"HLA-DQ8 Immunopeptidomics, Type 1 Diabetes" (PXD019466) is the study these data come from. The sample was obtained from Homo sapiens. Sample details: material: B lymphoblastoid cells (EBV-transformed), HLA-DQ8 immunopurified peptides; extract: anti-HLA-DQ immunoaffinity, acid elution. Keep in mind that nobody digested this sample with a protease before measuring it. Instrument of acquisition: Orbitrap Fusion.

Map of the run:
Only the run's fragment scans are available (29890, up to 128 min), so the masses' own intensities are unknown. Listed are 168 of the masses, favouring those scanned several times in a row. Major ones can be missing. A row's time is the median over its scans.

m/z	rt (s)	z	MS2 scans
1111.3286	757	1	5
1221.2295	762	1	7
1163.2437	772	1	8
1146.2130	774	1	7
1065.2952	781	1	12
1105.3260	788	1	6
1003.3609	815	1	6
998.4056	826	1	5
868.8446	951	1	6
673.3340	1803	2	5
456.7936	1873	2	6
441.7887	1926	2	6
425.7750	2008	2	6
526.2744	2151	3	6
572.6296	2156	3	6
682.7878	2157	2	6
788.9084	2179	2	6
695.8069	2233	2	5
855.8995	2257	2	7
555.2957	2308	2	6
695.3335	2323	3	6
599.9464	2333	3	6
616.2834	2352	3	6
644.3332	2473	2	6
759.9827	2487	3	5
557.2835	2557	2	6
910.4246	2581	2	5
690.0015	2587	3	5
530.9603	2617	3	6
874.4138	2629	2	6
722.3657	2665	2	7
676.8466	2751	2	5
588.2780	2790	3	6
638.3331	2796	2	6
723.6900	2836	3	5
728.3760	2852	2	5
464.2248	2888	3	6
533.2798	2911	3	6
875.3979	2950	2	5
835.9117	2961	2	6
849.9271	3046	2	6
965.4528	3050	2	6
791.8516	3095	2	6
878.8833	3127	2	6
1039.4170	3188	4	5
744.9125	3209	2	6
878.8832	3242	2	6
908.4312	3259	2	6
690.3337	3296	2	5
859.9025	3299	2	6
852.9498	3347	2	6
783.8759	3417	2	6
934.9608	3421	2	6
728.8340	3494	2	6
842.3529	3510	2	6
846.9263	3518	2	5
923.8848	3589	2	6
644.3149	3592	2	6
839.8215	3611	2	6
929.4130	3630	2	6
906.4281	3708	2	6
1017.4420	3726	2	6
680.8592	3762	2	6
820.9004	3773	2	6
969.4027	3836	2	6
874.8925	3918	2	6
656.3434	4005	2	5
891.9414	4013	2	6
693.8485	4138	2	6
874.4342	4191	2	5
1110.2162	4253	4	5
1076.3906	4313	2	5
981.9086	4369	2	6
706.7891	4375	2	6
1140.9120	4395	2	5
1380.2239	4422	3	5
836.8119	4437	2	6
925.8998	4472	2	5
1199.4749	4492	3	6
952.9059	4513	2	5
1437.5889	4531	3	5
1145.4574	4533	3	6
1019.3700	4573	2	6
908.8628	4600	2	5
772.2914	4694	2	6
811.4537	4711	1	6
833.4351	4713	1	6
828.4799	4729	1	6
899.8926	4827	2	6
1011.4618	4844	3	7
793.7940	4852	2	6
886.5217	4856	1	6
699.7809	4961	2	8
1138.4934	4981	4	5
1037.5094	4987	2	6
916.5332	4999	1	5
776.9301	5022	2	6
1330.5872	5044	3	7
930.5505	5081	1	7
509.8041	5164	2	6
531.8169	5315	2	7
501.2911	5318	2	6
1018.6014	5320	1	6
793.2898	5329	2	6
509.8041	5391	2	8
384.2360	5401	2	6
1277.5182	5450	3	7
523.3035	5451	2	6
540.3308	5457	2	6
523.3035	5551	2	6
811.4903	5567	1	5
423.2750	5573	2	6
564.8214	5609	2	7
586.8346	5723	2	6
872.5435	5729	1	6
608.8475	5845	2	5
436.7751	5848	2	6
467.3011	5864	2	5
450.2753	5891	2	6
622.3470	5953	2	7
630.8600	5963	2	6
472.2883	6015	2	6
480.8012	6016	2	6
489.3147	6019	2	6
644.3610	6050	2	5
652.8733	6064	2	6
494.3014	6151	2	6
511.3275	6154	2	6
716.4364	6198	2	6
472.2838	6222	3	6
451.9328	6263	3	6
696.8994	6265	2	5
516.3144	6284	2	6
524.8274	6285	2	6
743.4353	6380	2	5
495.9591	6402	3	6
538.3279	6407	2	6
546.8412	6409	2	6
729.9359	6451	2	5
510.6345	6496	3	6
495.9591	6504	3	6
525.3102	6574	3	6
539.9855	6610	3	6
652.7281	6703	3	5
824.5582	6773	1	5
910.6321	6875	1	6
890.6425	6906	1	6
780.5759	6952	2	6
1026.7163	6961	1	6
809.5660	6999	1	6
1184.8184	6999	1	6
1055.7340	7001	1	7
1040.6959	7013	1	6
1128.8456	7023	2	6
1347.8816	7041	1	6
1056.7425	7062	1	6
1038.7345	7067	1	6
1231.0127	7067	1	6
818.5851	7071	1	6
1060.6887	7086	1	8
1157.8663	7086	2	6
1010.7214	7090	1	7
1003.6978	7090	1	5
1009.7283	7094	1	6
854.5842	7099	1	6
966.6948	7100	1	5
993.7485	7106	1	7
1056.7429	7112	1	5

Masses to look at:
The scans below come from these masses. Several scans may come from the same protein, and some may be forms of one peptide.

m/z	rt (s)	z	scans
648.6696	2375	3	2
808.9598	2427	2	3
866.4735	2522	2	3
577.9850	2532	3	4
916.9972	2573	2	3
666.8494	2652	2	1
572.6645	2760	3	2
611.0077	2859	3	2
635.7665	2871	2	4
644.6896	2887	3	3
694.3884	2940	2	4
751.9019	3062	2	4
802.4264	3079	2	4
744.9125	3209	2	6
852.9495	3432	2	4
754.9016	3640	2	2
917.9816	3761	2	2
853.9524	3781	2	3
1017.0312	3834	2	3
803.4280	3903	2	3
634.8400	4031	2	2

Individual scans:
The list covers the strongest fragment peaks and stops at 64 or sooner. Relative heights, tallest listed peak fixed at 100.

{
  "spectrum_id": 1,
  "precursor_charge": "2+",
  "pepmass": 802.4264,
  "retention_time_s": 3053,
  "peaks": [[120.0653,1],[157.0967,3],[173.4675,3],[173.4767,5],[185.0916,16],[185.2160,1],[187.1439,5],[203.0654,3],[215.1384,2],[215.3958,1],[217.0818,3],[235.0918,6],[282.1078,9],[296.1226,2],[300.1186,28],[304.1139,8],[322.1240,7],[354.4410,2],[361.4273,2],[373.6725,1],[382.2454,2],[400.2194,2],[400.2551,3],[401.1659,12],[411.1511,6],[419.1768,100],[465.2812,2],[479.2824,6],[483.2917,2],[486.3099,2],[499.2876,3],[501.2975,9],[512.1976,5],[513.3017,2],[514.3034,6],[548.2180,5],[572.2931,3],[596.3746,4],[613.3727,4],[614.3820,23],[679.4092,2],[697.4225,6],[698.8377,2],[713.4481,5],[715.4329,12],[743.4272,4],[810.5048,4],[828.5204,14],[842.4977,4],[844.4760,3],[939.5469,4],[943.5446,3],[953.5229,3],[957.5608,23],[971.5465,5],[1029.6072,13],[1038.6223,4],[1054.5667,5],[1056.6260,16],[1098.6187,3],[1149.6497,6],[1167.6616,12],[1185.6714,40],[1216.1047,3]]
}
Candidate sequences:
* LTGKTITLEVEPSDT | 0.99
Protein: Ubiquitin-ribosomal protein eL40 fusion protein (UBA52, P62987) (or a close relative)
Ions assigned: 120.0653 is y1; 157.0967 is internal PS-CO; 185.0916 is internal PS; 187.1439 is a2; 203.0654 is internal SD; 215.1384 is b2; 217.0818 is y2-H2O; 235.0918 is y2; 282.1078 is internal PSD-H2O; 300.1186 is internal PSD; 304.1139 is y3-H2O; 322.1240 is y3; 382.2454 is b4-H2O; 400.2551 is b4; 401.1659 is y4-H2O; 419.1768 is y4; 479.2824 is b9 2+; 483.2917 is b5-H2O; 501.2975 is b5; 548.2180 is y5; 596.3746 is b6-H2O; 614.3820 is b6; 697.4225 is b7-H2O; 715.4329 is b7; 810.5048 is b8-H2O; 828.5204 is b8; 939.5469 is b9-H2O; 957.5608 is b9; 1038.6223 is b10-H2O; 1056.6260 is b10; 1167.6616 is b11-H2O; 1185.6714 is b11

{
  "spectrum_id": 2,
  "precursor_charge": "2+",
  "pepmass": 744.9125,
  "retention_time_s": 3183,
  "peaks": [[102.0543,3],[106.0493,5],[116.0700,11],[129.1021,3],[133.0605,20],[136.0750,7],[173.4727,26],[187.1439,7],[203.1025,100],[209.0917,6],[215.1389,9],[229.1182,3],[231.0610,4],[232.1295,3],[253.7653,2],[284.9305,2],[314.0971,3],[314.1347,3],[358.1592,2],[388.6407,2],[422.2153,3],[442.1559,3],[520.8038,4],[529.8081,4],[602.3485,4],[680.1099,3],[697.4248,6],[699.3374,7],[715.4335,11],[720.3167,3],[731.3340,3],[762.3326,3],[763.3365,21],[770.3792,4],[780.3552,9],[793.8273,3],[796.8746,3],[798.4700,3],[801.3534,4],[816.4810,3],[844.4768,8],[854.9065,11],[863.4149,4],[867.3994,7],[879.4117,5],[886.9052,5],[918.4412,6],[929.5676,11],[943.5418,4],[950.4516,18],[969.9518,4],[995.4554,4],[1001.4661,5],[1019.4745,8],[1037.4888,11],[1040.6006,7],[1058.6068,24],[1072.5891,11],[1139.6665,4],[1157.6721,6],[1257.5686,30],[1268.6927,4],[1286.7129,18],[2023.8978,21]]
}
Candidate sequences:
* TLTGKTITLEVEPS | 0.99
Protein: Ubiquitin-ribosomal protein eL40 fusion protein (UBA52, P62987) (or a close relative)
Ions assigned: 102.0543 is immonium E; 106.0493 is y1; 187.1439 is a2; 203.1025 is y2; 215.1389 is b2; 229.1182 is internal EV; 314.1347 is y3-H2O; 358.1592 is internal EVE; 520.8038 is b10-H2O 2+; 529.8081 is b10 2+; 602.3485 is b6; 697.4248 is b7-H2O; 715.4335 is b7; 798.4700 is b8-H2O; 816.4810 is b8; 929.5676 is b9; 1040.6006 is b10-H2O; 1058.6068 is b10; 1139.6665 is b11-H2O; 1157.6721 is b11; 1286.7129 is b12

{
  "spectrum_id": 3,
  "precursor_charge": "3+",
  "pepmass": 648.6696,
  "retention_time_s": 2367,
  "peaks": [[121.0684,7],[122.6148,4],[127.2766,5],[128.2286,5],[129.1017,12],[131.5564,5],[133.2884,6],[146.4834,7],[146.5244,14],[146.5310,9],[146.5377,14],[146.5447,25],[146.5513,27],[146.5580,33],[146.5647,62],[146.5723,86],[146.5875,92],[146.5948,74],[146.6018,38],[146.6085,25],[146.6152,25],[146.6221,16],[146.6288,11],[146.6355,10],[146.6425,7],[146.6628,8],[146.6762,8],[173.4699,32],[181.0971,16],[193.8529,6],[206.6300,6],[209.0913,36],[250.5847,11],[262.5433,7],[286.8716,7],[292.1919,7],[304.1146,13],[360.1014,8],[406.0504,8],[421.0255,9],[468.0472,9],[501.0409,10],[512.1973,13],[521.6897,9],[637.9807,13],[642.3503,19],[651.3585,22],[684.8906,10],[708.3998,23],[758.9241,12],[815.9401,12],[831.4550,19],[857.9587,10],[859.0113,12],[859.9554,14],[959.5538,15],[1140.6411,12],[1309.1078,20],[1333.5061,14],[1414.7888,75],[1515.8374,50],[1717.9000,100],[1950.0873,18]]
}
Candidate sequences:
* EPSDTIENVKAKIQDKE | 0.90
Protein: Ubiquitin-ribosomal protein eL40 fusion protein (UBA52, P62987) (or a close relative)
Ions assigned: 209.0913 is b2-H2O; 304.1146 is internal SDT; 512.1973 is b5-H2O; 642.3503 is y11-H2O 2+; 651.3585 is y11 2+; 815.9401 is y14 2+; 831.4550 is y7; 959.5538 is y8; 1414.7888 is y12; 1515.8374 is y13; 1717.9000 is y15

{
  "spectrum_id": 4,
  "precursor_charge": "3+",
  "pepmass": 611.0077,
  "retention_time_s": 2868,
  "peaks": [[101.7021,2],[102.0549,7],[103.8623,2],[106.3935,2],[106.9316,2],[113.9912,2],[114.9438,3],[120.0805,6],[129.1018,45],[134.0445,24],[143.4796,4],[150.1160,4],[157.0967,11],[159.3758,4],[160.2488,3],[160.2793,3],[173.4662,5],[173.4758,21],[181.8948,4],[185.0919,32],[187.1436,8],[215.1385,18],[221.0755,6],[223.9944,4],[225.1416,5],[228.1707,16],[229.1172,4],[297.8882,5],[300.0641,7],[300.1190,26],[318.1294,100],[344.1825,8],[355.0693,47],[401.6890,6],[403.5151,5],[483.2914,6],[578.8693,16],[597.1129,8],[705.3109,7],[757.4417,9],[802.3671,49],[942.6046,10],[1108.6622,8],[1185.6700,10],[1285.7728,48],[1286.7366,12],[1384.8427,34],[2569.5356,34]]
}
Candidate sequences:
* VKTLTGKTITLEVEPSD | 0.99
Protein: Ubiquitin-ribosomal protein eL40 fusion protein (UBA52, P62987) (or a close relative)
Ions assigned: 102.0549 is immonium E; 134.0445 is y1; 157.0967 is internal PS-CO; 185.0919 is internal PS; 187.1436 is internal TL-CO; 215.1385 is internal TL; 221.0755 is y2; 228.1707 is b2; 229.1172 is internal EV; 300.1190 is y3-H2O; 318.1294 is y3; 344.1825 is internal TLE; 578.8693 is b11 2+; 757.4417 is b14 2+; 942.6046 is b9; 1285.7728 is b12; 1384.8427 is b13

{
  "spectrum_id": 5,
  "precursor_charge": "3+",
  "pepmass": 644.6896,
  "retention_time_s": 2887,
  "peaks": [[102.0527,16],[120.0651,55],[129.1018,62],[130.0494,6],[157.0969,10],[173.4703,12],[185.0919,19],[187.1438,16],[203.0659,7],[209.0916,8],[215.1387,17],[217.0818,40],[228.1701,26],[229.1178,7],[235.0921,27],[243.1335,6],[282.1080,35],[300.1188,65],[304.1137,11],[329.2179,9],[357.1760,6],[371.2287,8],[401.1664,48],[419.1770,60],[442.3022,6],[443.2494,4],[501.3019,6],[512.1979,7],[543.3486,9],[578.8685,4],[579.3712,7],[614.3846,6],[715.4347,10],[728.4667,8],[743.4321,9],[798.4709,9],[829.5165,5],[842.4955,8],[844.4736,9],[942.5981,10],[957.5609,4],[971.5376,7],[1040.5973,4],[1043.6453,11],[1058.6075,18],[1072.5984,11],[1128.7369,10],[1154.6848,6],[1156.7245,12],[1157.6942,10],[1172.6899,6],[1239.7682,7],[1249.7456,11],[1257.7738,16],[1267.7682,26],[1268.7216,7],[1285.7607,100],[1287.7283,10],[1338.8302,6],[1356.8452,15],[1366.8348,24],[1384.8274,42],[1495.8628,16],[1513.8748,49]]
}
Compared with scan 4, the neutral mass is about 101.05 Da heavier. Recurring here: that scan's b2, b9, b11 2+, b12 and b13. Moved by the same mass: scan 4's y1 to 235.0921 (y2 here), y3 to 419.1770 (y4 here).
Candidate sequences:
* VKTLTGKTITLEVEPSDT | 0.99
Protein: Ubiquitin-ribosomal protein eL40 fusion protein (UBA52, P62987) (or a close relative)
Ions assigned: 120.0651 is y1; 157.0969 is internal PS-CO; 185.0919 is internal PS; 187.1438 is internal TL-CO; 203.0659 is internal SD; 215.1387 is internal TL; 217.0818 is y2-H2O; 228.1701 is b2; 229.1178 is internal EV; 235.0921 is y2; 243.1335 is internal LE; 282.1080 is internal PSD-H2O; 300.1188 is internal PSD; 304.1137 is y3-H2O; 329.2179 is b3; 401.1664 is y4-H2O; 419.1770 is y4; 442.3022 is b4; 443.2494 is internal TLEV; 543.3486 is b5; 578.8685 is b11 2+; 728.4667 is b7; 829.5165 is b8; 942.5981 is b9; 1043.6453 is b10; 1128.7369 is a11; 1156.7245 is b11; 1257.7738 is a12; 1267.7682 is b12-H2O; 1285.7607 is b12; 1356.8452 is a13; 1366.8348 is b13-H2O; 1384.8274 is b13; 1495.8628 is b14-H2O; 1513.8748 is b14

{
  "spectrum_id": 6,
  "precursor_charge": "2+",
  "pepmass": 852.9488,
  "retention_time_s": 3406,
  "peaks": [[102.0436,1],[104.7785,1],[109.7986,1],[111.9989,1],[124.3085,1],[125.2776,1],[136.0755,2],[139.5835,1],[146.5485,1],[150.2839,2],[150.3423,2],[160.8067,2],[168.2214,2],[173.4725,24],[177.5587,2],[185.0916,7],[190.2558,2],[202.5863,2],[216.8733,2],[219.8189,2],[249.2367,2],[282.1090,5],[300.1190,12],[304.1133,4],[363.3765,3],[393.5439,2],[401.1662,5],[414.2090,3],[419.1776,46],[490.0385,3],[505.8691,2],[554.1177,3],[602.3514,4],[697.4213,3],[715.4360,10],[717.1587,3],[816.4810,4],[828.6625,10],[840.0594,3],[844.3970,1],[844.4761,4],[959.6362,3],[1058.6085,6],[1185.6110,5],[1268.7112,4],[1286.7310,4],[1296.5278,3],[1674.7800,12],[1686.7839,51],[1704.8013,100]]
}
Compared with scan 1, the neutral mass is about 101.04 Da heavier. Shared peaks include scan 1's y4. Moved by the same mass: scan 1's b5 to 602.3514 (b6 here), b6 to 715.4360 (b7 here), b7 to 816.4810 (b8 here), b9 to 1058.6085 (b10 here), b11 to 1286.7310 (b12 here).
Candidate sequences:
* TLTGKTITLEVEPSDT | 0.90
Protein: Ubiquitin-ribosomal protein eL40 fusion protein (UBA52, P62987) (or a close relative)
Ions assigned: 282.1090 is internal PSD-H2O; 300.1190 is internal PSD; 304.1133 is y3-H2O; 401.1662 is y4-H2O; 419.1776 is y4; 602.3514 is b6; 697.4213 is b7-H2O; 715.4360 is b7; 816.4810 is b8; 1058.6085 is b10; 1268.7112 is b12-H2O; 1286.7310 is b12

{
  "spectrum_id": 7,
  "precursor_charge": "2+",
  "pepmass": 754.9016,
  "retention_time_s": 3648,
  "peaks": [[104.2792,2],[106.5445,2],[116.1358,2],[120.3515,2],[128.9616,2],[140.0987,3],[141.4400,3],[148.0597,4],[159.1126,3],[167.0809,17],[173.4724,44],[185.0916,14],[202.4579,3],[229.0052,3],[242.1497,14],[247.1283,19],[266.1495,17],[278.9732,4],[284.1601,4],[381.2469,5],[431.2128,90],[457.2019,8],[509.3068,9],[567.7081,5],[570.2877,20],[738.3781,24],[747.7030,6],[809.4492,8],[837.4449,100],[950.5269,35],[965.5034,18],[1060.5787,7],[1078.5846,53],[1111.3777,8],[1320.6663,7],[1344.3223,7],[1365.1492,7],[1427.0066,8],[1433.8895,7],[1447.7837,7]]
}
Candidate sequences:
* LPGSSQPAVLQPSVE | 0.99
Protein: Secretory carrier-associated membrane protein 2 (SCAMP2, O15127)
Ions assigned: 148.0597 is y1; 167.0809 is internal PS-H2O; 185.0916 is internal PS; 242.1497 is internal LQ; 247.1283 is y2; 266.1495 is internal PSV-H2O; 284.1601 is internal PSV; 381.2469 is internal PAVL; 431.2128 is y4; 457.2019 is internal PGSSQ; 509.3068 is internal PAVLQ; 570.2877 is b6; 738.3781 is b8; 809.4492 is a9; 837.4449 is b9; 950.5269 is b10; 1060.5787 is b11-H2O; 1078.5846 is b11

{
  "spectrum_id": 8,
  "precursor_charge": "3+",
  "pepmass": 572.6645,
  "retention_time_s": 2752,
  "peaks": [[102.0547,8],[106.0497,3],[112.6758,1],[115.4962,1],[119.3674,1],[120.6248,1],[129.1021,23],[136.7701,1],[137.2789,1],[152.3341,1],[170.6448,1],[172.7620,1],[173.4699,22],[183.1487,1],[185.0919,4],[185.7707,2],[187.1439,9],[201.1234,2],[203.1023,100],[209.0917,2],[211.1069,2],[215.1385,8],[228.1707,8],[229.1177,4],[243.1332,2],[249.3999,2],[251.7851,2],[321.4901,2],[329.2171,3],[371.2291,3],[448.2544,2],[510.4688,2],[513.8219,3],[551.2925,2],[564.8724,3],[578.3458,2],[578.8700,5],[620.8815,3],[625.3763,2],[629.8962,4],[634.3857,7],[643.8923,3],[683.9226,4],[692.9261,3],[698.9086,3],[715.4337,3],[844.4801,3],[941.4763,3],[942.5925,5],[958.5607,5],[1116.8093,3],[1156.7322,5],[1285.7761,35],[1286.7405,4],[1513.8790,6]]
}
Relative to scan 4, this peptide measures about 115.03 Da lighter. The peaks in common include that scan's b2, b9, b11 2+ and b12. Moved by the same mass: scan 4's y2 to 106.0497 (y1 here), y3 to 203.1023 (y2 here).
Candidate sequences:
* VKTLTGKTITLEVEPS | 0.99
Protein: Ubiquitin-ribosomal protein eL40 fusion protein (UBA52, P62987) (or a close relative)
Ions assigned: 102.0547 is immonium E; 106.0497 is y1; 185.0919 is y2-H2O; 187.1439 is internal TL-CO; 201.1234 is internal EV-CO; 203.1023 is y2; 211.1069 is internal EV-H2O; 215.1385 is internal TL; 228.1707 is b2; 229.1177 is internal EV; 243.1332 is internal LE; 329.2171 is b3; 513.8219 is b10-NH3 2+; 578.8700 is b11 2+; 634.3857 is b12-H2O 2+; 683.9226 is b13-H2O 2+; 692.9261 is b13 2+; 942.5925 is b9; 1156.7322 is b11; 1285.7761 is b12; 1513.8790 is b14

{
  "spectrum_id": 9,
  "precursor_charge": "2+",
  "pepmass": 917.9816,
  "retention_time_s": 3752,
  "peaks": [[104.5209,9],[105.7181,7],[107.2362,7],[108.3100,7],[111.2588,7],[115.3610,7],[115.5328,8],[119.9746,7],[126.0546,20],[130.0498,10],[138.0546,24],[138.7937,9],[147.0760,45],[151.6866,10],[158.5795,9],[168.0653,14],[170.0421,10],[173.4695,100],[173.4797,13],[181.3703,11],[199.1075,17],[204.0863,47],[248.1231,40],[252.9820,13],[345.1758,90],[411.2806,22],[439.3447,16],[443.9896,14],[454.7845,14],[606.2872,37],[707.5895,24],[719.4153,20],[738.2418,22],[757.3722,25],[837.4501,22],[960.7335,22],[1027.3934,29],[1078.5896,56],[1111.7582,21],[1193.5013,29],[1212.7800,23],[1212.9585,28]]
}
Against scan 7, the neutral mass is about 326.16 Da heavier. Recurring here: that scan's b9 and b11. Shifted by that mass: scan 7's y4 to 757.3722 (y7 here).
Candidate sequences:
* LPGSSQPAVLQPSVEPTQ | 0.90
Protein: Secretory carrier-associated membrane protein 2 (SCAMP2, O15127)
Ions assigned: 130.0498 is y1-NH3; 147.0760 is y1; 248.1231 is y2; 345.1758 is y3; 757.3722 is y7; 837.4501 is b9; 1078.5896 is b11

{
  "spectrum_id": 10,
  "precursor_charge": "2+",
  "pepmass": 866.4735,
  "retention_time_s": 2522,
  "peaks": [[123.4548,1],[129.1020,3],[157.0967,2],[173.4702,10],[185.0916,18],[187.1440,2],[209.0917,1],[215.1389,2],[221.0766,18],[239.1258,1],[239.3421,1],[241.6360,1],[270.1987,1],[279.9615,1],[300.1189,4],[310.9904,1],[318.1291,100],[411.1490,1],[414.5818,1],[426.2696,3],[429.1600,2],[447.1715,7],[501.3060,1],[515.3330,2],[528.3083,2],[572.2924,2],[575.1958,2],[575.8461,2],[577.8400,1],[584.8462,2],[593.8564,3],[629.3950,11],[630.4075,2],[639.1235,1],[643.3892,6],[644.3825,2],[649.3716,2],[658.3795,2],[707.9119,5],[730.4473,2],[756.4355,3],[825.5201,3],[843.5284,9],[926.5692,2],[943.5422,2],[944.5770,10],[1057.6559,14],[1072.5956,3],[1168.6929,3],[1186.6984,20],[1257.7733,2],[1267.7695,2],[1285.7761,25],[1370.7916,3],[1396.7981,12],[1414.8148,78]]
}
Compared with scan 4, this peptide measures about 99.07 Da lighter. Shared peaks include scan 4's y2 and y3. Moved by the same mass, divided by the ion's charge: that scan's b9 to 843.5284 (b8 here), b12 to 1186.6984 (b11 here), b13 to 1285.7761 (b12 here), b14 2+ to 707.9119 (b13 2+ here).
Candidate sequences:
* KTLTGKTITLEVEPSD | 0.99
Protein: Ubiquitin-ribosomal protein eL40 fusion protein (UBA52, P62987) (or a close relative)
Ions assigned: 157.0967 is internal PS-CO; 185.0916 is internal PS; 187.1440 is internal TL-CO; 215.1389 is internal TL; 221.0766 is y2; 300.1189 is y3-H2O; 318.1291 is y3; 426.2696 is b4-H2O; 429.1600 is y4-H2O; 447.1715 is y4; 501.3060 is b5; 584.8462 is b11-H2O 2+; 593.8564 is b11 2+; 629.3950 is b6; 643.3892 is b12 2+; 707.9119 is b13 2+; 730.4473 is b7; 756.4355 is b14 2+; 825.5201 is b8-H2O; 843.5284 is b8; 926.5692 is b9-H2O; 944.5770 is b9; 1057.6559 is b10; 1168.6929 is b11-H2O; 1186.6984 is b11; 1257.7733 is a12; 1267.7695 is b12-H2O; 1285.7761 is b12; 1396.7981 is b13-H2O; 1414.8148 is b13

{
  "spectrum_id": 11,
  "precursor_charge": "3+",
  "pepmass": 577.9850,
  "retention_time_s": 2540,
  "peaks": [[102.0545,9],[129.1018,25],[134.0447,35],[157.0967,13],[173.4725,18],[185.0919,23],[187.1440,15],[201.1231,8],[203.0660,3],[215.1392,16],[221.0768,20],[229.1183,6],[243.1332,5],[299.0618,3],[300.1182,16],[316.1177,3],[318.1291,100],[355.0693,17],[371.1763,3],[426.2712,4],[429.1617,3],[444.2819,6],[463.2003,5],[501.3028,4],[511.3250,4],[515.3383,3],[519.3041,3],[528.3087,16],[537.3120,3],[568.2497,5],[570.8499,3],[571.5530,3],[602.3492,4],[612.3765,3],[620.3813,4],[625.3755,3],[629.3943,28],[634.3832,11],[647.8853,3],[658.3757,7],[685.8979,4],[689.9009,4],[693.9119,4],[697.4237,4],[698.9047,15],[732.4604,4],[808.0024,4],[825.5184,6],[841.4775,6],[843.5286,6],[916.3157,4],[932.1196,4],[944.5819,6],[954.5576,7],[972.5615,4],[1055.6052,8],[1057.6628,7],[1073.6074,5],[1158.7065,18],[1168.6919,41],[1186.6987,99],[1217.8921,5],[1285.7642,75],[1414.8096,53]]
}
The same neutral mass as scan 10, at another charge and at about the same time. The peaks in common include scan 10's b8, b9, b10, b11, b12, b13, y2 and y3.
Candidate sequences:
* KTLTGKTITLEVEPSD | 0.99
Protein: Ubiquitin-ribosomal protein eL40 fusion protein (UBA52, P62987) (or a close relative)
Ions assigned: 102.0545 is immonium E; 134.0447 is y1; 157.0967 is internal PS-CO; 185.0919 is internal PS; 187.1440 is internal TL-CO; 201.1231 is internal EV-CO; 203.0660 is y2-H2O; 215.1392 is internal TL; 221.0768 is y2; 229.1183 is internal EV; 243.1332 is internal LE; 300.1182 is y3-H2O; 318.1291 is y3; 426.2712 is b4-H2O; 429.1617 is y4-H2O; 444.2819 is b4; 501.3028 is b5; 612.3765 is b6-NH3; 629.3943 is b6; 634.3832 is b12-H2O 2+; 698.9047 is b13-H2O 2+; 825.5184 is b8-H2O; 843.5286 is b8; 944.5819 is b9; 1057.6628 is b10; 1158.7065 is a11; 1168.6919 is b11-H2O; 1186.6987 is b11; 1285.7642 is b12; 1414.8096 is b13

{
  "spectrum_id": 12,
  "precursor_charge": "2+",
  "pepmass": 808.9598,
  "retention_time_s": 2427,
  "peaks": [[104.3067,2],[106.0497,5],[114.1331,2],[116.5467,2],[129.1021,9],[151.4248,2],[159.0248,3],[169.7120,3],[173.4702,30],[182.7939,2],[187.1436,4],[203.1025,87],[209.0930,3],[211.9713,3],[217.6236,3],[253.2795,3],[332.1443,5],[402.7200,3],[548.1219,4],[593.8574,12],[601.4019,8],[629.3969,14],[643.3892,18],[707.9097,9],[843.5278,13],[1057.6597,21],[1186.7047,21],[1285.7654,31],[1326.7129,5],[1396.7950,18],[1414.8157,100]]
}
Compared with scan 8, the neutral mass is about 99.07 Da lighter. Recurring here: scan 8's y1 and y2. Moved by the same mass, divided by the ion's charge: scan 8's b9 to 843.5278 (b8 here), b11 to 1057.6597 (b10 here), b12 to 1186.7047 (b11 here), b13 2+ to 643.3892 (b12 2+ here), b14 to 1414.8157 (b13 here).
Candidate sequences:
* KTLTGKTITLEVEPS | 0.99
Protein: Ubiquitin-ribosomal protein eL40 fusion protein (UBA52, P62987) (or a close relative)
Ions assigned: 106.0497 is y1; 203.1025 is y2; 332.1443 is y3; 593.8574 is b11 2+; 601.4019 is a6; 629.3969 is b6; 643.3892 is b12 2+; 707.9097 is b13 2+; 843.5278 is b8; 1057.6597 is b10; 1186.7047 is b11; 1285.7654 is b12; 1396.7950 is b13-H2O; 1414.8157 is b13

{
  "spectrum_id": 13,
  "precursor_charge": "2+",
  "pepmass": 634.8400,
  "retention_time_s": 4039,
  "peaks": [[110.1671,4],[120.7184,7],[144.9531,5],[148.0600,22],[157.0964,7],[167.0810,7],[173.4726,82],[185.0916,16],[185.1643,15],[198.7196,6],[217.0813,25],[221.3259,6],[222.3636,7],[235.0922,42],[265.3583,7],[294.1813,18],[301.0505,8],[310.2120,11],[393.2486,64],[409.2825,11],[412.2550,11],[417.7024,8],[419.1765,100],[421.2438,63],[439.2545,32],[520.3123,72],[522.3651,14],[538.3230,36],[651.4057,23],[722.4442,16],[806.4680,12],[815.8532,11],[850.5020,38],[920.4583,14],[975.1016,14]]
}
Candidate sequences:
* EPLVVIAQPSSE | 0.99
Protein: Copper-transporting ATPase 1 (ATP7A, Q04656)
Ions assigned: 148.0600 is y1; 157.0964 is internal PS-CO; 167.0810 is internal PS-H2O; 185.0916 is internal PS; 217.0813 is y2-H2O; 235.0922 is y2; 310.2120 is internal PLV; 409.2825 is internal PLVV; 412.2550 is internal VIAQ; 419.1765 is y4; 421.2438 is b4-H2O; 439.2545 is b4; 520.3123 is b5-H2O; 522.3651 is internal PLVVI; 538.3230 is b5; 651.4057 is b6; 722.4442 is b7; 850.5020 is b8

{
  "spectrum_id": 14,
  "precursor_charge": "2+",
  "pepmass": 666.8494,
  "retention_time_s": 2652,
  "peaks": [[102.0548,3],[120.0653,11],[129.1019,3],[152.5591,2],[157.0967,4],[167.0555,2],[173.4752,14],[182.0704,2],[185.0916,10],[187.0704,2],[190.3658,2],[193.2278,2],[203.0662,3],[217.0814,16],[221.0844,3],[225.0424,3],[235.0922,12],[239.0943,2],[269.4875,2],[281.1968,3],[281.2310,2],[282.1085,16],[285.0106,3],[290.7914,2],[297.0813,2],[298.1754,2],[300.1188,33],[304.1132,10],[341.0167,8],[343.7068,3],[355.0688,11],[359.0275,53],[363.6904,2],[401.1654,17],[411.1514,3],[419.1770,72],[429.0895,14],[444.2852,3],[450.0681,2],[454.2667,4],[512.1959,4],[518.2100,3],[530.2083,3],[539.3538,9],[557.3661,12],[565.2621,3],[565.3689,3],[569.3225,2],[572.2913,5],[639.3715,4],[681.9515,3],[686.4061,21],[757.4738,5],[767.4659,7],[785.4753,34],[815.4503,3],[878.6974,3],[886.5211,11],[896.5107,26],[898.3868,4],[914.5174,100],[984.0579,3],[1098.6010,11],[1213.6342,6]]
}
Compared with scan 1, the neutral mass is about 271.15 Da lighter. The peaks in common include that scan's y1, y2 and y4. Moved by the same mass, divided by the ion's charge: scan 1's b7 to 444.2852 (b4 here), b8 to 557.3661 (b5 here), b9 to 686.4061 (b6 here), b9 2+ to 343.7068 (b6 2+ here), b10 to 785.4753 (b7 here).
Candidate sequences:
* KTITLEVEPSDT | 0.99
Protein: Ubiquitin-ribosomal protein eL40 fusion protein (UBA52, P62987) (or a close relative)
Ions assigned: 102.0548 is y1-H2O; 120.0653 is y1; 157.0967 is internal PS-CO; 185.0916 is internal PS; 203.0662 is internal SD; 217.0814 is y2-H2O; 235.0922 is y2; 282.1085 is internal PSD-H2O; 300.1188 is internal PSD; 304.1132 is y3-H2O; 343.7068 is b6 2+; 401.1654 is y4-H2O; 419.1770 is y4; 444.2852 is b4; 530.2083 is y5-H2O; 539.3538 is b5-H2O; 557.3661 is b5; 686.4061 is b6; 767.4659 is b7-H2O; 785.4753 is b7; 886.5211 is a8; 896.5107 is b8-H2O; 914.5174 is b8; 1098.6010 is b10; 1213.6342 is b11

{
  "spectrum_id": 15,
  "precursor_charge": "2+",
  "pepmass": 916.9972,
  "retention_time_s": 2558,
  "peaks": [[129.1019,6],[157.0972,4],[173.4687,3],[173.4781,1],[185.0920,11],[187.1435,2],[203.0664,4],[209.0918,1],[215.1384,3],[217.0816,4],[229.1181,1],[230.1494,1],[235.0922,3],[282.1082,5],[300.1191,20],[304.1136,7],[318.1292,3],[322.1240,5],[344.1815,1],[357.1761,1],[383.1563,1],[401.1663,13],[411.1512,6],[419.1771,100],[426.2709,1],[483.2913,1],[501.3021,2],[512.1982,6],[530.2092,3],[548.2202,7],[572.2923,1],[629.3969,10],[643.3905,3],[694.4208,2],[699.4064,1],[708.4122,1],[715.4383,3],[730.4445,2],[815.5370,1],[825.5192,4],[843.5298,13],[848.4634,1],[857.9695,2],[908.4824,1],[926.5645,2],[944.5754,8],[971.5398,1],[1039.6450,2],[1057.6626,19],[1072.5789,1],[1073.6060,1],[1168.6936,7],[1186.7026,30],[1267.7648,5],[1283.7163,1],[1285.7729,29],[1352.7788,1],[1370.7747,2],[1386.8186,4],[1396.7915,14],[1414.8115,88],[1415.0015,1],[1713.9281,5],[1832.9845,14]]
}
Against scan 5, the neutral mass is about 99.07 Da lighter. Shared peaks include that scan's y2 and y4. Moved by the same mass: scan 5's b3 to 230.1494 (b2 here), b7 to 629.3969 (b6 here), b8 to 730.4445 (b7 here), b9 to 843.5298 (b8 here), b10 to 944.5754 (b9 here).
Candidate sequences:
* KTLTGKTITLEVEPSDT | 0.99
Protein: Ubiquitin-ribosomal protein eL40 fusion protein (UBA52, P62987) (or a close relative)
Ions assigned: 157.0972 is internal PS-CO; 185.0920 is internal PS; 187.1435 is internal TL-CO; 203.0664 is internal SD; 215.1384 is internal TL; 217.0816 is y2-H2O; 229.1181 is internal EV; 230.1494 is b2; 235.0922 is y2; 282.1082 is internal PSD-H2O; 300.1191 is internal PSD; 304.1136 is y3-H2O; 322.1240 is y3; 344.1815 is internal TLE; 401.1663 is y4-H2O; 419.1771 is y4; 426.2709 is b4-H2O; 483.2913 is b5-H2O; 501.3021 is b5; 530.2092 is y5-H2O; 548.2202 is y5; 629.3969 is b6; 643.3905 is b12 2+; 730.4445 is b7; 815.5370 is a8; 825.5192 is b8-H2O; 843.5298 is b8; 848.4634 is b16-H2O 2+; 908.4824 is precursor-NH3 2+; 926.5645 is b9-H2O; 944.5754 is b9; 1039.6450 is b10-H2O; 1057.6626 is b10; 1168.6936 is b11-H2O; 1186.7026 is b11; 1267.7648 is b12-H2O; 1285.7729 is b12; 1386.8186 is a13; 1396.7915 is b13-H2O; 1414.8115 is b13; 1713.9281 is b16; 1832.9845 is precursor

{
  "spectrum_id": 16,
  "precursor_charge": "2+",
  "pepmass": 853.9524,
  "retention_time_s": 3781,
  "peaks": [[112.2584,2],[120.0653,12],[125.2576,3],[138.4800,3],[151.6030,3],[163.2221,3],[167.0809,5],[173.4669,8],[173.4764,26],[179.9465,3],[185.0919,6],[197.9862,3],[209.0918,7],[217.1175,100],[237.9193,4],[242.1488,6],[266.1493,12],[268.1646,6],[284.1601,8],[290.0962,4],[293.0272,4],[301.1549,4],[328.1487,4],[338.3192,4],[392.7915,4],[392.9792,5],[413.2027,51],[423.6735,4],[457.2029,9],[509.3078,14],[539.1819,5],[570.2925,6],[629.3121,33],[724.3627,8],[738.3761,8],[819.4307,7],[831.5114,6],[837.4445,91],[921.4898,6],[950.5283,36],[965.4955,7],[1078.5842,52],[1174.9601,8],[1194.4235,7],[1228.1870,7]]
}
Relative to scan 9, the neutral mass is about 128.06 Da lighter. Recurring here: scan 9's b9 and b11. Shifted by that mass: scan 9's y2 to 120.0653 (y1 here), y3 to 217.1175 (y2 here), y7 to 629.3121 (y6 here).
Candidate sequences:
* LPGSSQPAVLQPSVEPT | 0.99
Protein: Secretory carrier-associated membrane protein 2 (SCAMP2, O15127)
Ions assigned: 120.0653 is y1; 167.0809 is internal PS-H2O; 185.0919 is internal PS; 217.1175 is y2; 242.1488 is internal LQ; 266.1493 is internal PSV-H2O; 268.1646 is b3; 284.1601 is internal PSV; 328.1487 is y3-H2O; 413.2027 is internal PSVE; 457.2029 is internal PGSSQ; 509.3078 is internal PAVLQ; 570.2925 is b6; 629.3121 is y6; 738.3761 is b8; 819.4307 is b9-H2O; 837.4445 is b9; 950.5283 is b10; 1078.5842 is b11

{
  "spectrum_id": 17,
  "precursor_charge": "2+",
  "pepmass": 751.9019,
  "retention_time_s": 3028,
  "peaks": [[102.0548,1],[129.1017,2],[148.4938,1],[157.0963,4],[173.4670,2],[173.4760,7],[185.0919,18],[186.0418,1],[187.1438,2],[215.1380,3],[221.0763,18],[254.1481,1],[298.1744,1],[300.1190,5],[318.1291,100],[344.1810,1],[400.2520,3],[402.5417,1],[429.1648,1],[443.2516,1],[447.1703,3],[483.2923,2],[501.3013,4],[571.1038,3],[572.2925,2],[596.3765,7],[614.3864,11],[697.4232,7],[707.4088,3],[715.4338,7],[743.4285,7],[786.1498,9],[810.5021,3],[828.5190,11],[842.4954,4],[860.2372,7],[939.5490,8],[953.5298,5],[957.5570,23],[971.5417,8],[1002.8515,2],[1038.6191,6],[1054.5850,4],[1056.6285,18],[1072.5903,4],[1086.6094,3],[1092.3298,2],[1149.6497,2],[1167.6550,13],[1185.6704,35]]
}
Compared with scan 1, the neutral mass is about 101.05 Da lighter. The peaks in common include scan 1's b4, b5, b6, b7, b8, b9, b10 and b11. Shifted by that mass: that scan's y3 to 221.0763 (y2 here), y4 to 318.1291 (y3 here), y5 to 447.1703 (y4 here).
Candidate sequences:
* LTGKTITLEVEPSD | 0.99
Protein: Ubiquitin-ribosomal protein eL40 fusion protein (UBA52, P62987) (or a close relative)
Ions assigned: 102.0548 is immonium E; 157.0963 is internal PS-CO; 185.0919 is internal PS; 187.1438 is a2; 215.1380 is b2; 221.0763 is y2; 254.1481 is b3-H2O; 300.1190 is y3-H2O; 318.1291 is y3; 344.1810 is internal TLE; 400.2520 is b4; 429.1648 is y4-H2O; 443.2516 is internal TLEV; 447.1703 is y4; 483.2923 is b5-H2O; 501.3013 is b5; 596.3765 is b6-H2O; 614.3864 is b6; 697.4232 is b7-H2O; 715.4338 is b7; 810.5021 is b8-H2O; 828.5190 is b8; 939.5490 is b9-H2O; 957.5570 is b9; 1038.6191 is b10-H2O; 1056.6285 is b10; 1167.6550 is b11-H2O; 1185.6704 is b11

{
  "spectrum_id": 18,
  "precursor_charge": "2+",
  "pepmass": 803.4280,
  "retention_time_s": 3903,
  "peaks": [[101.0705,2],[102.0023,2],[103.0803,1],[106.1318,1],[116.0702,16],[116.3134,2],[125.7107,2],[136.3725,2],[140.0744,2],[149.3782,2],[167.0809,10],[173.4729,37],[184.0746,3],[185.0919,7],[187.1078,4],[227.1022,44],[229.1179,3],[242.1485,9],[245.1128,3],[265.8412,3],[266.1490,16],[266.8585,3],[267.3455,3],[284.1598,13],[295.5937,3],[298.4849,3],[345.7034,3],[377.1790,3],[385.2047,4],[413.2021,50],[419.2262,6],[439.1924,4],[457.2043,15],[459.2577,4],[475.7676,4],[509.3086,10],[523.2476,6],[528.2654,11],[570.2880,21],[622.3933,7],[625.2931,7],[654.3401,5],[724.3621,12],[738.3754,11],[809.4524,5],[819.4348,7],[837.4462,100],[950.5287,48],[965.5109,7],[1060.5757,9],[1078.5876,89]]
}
Relative to scan 7, the neutral mass is about 97.05 Da heavier. Recurring here: that scan's b6, b8, b9, b10 and b11. Shifted by that mass: that scan's y1 to 245.1128 (y2 here), y4 to 528.2654 (y5 here).
Candidate sequences:
* LPGSSQPAVLQPSVEP | 0.90
Protein: Secretory carrier-associated membrane protein 2 (SCAMP2, O15127)
Ions assigned: 101.0705 is immonium Q; 116.0702 is y1; 167.0809 is internal PS-H2O; 185.0919 is internal PS; 187.1078 is internal SV; 227.1022 is y2-H2O; 229.1179 is internal VE; 242.1485 is internal LQ; 245.1128 is y2; 266.1490 is internal PSV-H2O; 284.1598 is internal PSV; 413.2021 is y4-H2O; 457.2043 is internal PGSSQ; 509.3086 is internal PAVLQ; 528.2654 is y5; 570.2880 is b6; 738.3754 is b8; 809.4524 is a9; 819.4348 is b9-H2O; 837.4462 is b9; 950.5287 is b10; 1060.5757 is b11-H2O; 1078.5876 is b11

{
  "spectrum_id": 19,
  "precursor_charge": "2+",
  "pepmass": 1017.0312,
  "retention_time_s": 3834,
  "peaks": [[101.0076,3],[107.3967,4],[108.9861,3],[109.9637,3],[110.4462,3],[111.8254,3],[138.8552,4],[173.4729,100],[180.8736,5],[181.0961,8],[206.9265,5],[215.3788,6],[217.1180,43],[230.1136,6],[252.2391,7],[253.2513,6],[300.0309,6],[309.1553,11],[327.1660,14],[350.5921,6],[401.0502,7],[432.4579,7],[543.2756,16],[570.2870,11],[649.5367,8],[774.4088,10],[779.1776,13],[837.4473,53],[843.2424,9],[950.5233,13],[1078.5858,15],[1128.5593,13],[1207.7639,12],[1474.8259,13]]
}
Against scan 9, this peptide measures about 198.10 Da heavier. Recurring here: that scan's b9 and b11. Shifted by that mass: scan 9's y3 to 543.2756 (y5 here).
Candidate sequences:
* LPGSSQPAVLQPSVEPTQPT | 0.90
Protein: Secretory carrier-associated membrane protein 2 (SCAMP2, O15127)
Ions assigned: 217.1180 is y2; 327.1660 is y3-H2O; 543.2756 is y5; 570.2870 is b6; 837.4473 is b9; 950.5233 is b10; 1078.5858 is b11

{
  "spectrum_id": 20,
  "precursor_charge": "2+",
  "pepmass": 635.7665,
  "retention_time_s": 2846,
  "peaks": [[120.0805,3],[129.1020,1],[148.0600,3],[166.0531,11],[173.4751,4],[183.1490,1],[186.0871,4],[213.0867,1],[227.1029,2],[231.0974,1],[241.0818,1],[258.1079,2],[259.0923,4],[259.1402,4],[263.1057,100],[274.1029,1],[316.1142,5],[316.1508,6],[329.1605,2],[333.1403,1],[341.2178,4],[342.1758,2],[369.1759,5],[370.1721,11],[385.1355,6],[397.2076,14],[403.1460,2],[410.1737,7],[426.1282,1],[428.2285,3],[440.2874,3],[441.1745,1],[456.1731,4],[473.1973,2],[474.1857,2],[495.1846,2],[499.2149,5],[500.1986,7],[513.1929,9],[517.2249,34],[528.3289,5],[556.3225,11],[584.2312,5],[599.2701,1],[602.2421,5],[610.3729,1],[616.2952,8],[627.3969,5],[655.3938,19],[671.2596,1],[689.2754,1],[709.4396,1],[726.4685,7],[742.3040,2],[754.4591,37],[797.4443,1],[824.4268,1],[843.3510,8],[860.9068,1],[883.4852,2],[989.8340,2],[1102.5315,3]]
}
Candidate sequences:
* ETGDAGASATFPM[Oxidation] | 0.99
Protein: Eukaryotic translation initiation factor 5A-1 (EIF5A, P63241) (or a close relative)
Ions assigned: 120.0805 is immonium F; 166.0531 is y1; 213.0867 is b2-H2O; 231.0974 is b2; 263.1057 is y2; 274.1029 is internal TGD; 385.1355 is b4-H2O; 403.1460 is b4; 410.1737 is y3; 456.1731 is b5-H2O; 474.1857 is b5; 513.1929 is b6-H2O; 584.2312 is b7-H2O; 602.2421 is b7; 671.2596 is b8-H2O; 689.2754 is b8; 742.3040 is b9-H2O; 843.3510 is b10-H2O

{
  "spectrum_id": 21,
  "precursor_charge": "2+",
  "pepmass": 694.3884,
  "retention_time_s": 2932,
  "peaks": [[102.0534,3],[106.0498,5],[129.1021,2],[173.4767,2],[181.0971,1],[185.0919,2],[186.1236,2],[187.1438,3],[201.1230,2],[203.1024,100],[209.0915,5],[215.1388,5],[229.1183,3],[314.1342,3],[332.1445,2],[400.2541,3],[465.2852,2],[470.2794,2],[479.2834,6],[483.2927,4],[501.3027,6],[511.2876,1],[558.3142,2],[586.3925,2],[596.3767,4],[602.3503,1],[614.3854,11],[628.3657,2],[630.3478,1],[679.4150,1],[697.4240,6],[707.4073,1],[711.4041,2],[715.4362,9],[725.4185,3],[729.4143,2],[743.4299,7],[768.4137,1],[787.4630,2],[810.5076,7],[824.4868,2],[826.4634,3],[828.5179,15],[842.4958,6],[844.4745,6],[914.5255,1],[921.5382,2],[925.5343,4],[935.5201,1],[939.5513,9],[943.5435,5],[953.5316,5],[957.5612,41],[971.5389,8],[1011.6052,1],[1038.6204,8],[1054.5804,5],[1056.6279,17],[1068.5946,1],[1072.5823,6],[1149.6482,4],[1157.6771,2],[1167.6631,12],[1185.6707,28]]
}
Relative to scan 2, this peptide measures about 101.05 Da lighter. Shared peaks include scan 2's y1 and y2. Shifted by that mass: scan 2's b6 to 501.3027 (b5 here), b7 to 614.3854 (b6 here), b8 to 715.4362 (b7 here), b9 to 828.5179 (b8 here), b10 to 957.5612 (b9 here).
Candidate sequences:
* LTGKTITLEVEPS | 0.99
Protein: Ubiquitin-ribosomal protein eL40 fusion protein (UBA52, P62987) (or a close relative)
Ions assigned: 102.0534 is immonium E; 106.0498 is y1; 185.0919 is y2-H2O; 186.1236 is internal GK; 187.1438 is a2; 201.1230 is internal EV-CO; 203.1024 is y2; 215.1388 is b2; 229.1183 is internal EV; 314.1342 is y3-H2O; 332.1445 is y3; 400.2541 is b4; 470.2794 is b9-H2O 2+; 479.2834 is b9 2+; 483.2927 is b5-H2O; 501.3027 is b5; 586.3925 is a6; 596.3767 is b6-H2O; 614.3854 is b6; 697.4240 is b7-H2O; 715.4362 is b7; 810.5076 is b8-H2O; 828.5179 is b8; 939.5513 is b9-H2O; 957.5612 is b9; 1038.6204 is b10-H2O; 1056.6279 is b10; 1157.6771 is a11; 1167.6631 is b11-H2O; 1185.6707 is b11

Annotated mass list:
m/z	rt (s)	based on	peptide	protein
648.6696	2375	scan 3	EPSDTIENVKAKIQDKE	UBA52 (or a close relative)
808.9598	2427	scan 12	KTLTGKTITLEVEPS	UBA52 (or a close relative)
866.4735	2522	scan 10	KTLTGKTITLEVEPSD	UBA52 (or a close relative)
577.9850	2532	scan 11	KTLTGKTITLEVEPSD	UBA52 (or a close relative)
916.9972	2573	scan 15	KTLTGKTITLEVEPSDT	UBA52 (or a close relative)
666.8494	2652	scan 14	KTITLEVEPSDT	UBA52 (or a close relative)
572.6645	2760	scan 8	VKTLTGKTITLEVEPS	UBA52 (or a close relative)
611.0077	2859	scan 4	VKTLTGKTITLEVEPSD	UBA52 (or a close relative)
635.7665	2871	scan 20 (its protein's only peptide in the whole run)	ETGDAGASATFPM[Oxidation]	EIF5A (or a close relative) (rests on one peptide)
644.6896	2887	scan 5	VKTLTGKTITLEVEPSDT	UBA52 (or a close relative)
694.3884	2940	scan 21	LTGKTITLEVEPS	UBA52 (or a close relative)
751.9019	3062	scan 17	LTGKTITLEVEPSD	UBA52 (or a close relative)
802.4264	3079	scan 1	LTGKTITLEVEPSDT	UBA52 (or a close relative)
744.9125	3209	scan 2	TLTGKTITLEVEPS	UBA52 (or a close relative)
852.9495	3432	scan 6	TLTGKTITLEVEPSDT	UBA52 (or a close relative)
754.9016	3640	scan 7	LPGSSQPAVLQPSVE	SCAMP2
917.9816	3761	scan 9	LPGSSQPAVLQPSVEPTQ	SCAMP2
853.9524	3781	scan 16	LPGSSQPAVLQPSVEPT	SCAMP2
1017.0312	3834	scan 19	LPGSSQPAVLQPSVEPTQPT	SCAMP2
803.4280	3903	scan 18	LPGSSQPAVLQPSVEP	SCAMP2
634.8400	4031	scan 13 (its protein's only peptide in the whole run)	EPLVVIAQPSSE	ATP7A (rests on one peptide)

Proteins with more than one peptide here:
- Scans 1, 2, 3, 4, 5, 6, 8, 10, 11, 12, 14, 15, 17 and 21: 13 peptides of Ubiquitin-ribosomal protein eL40 fusion protein (UBA52, P62987). These scans cover residues 5-34 of its 128 residues. Each could also come from a close relative.
- Scans 7, 9, 16, 18 and 19: 5 peptides of Secretory carrier-associated membrane protein 2 (SCAMP2, O15127). These scans cover residues 54-73 of its 329 residues.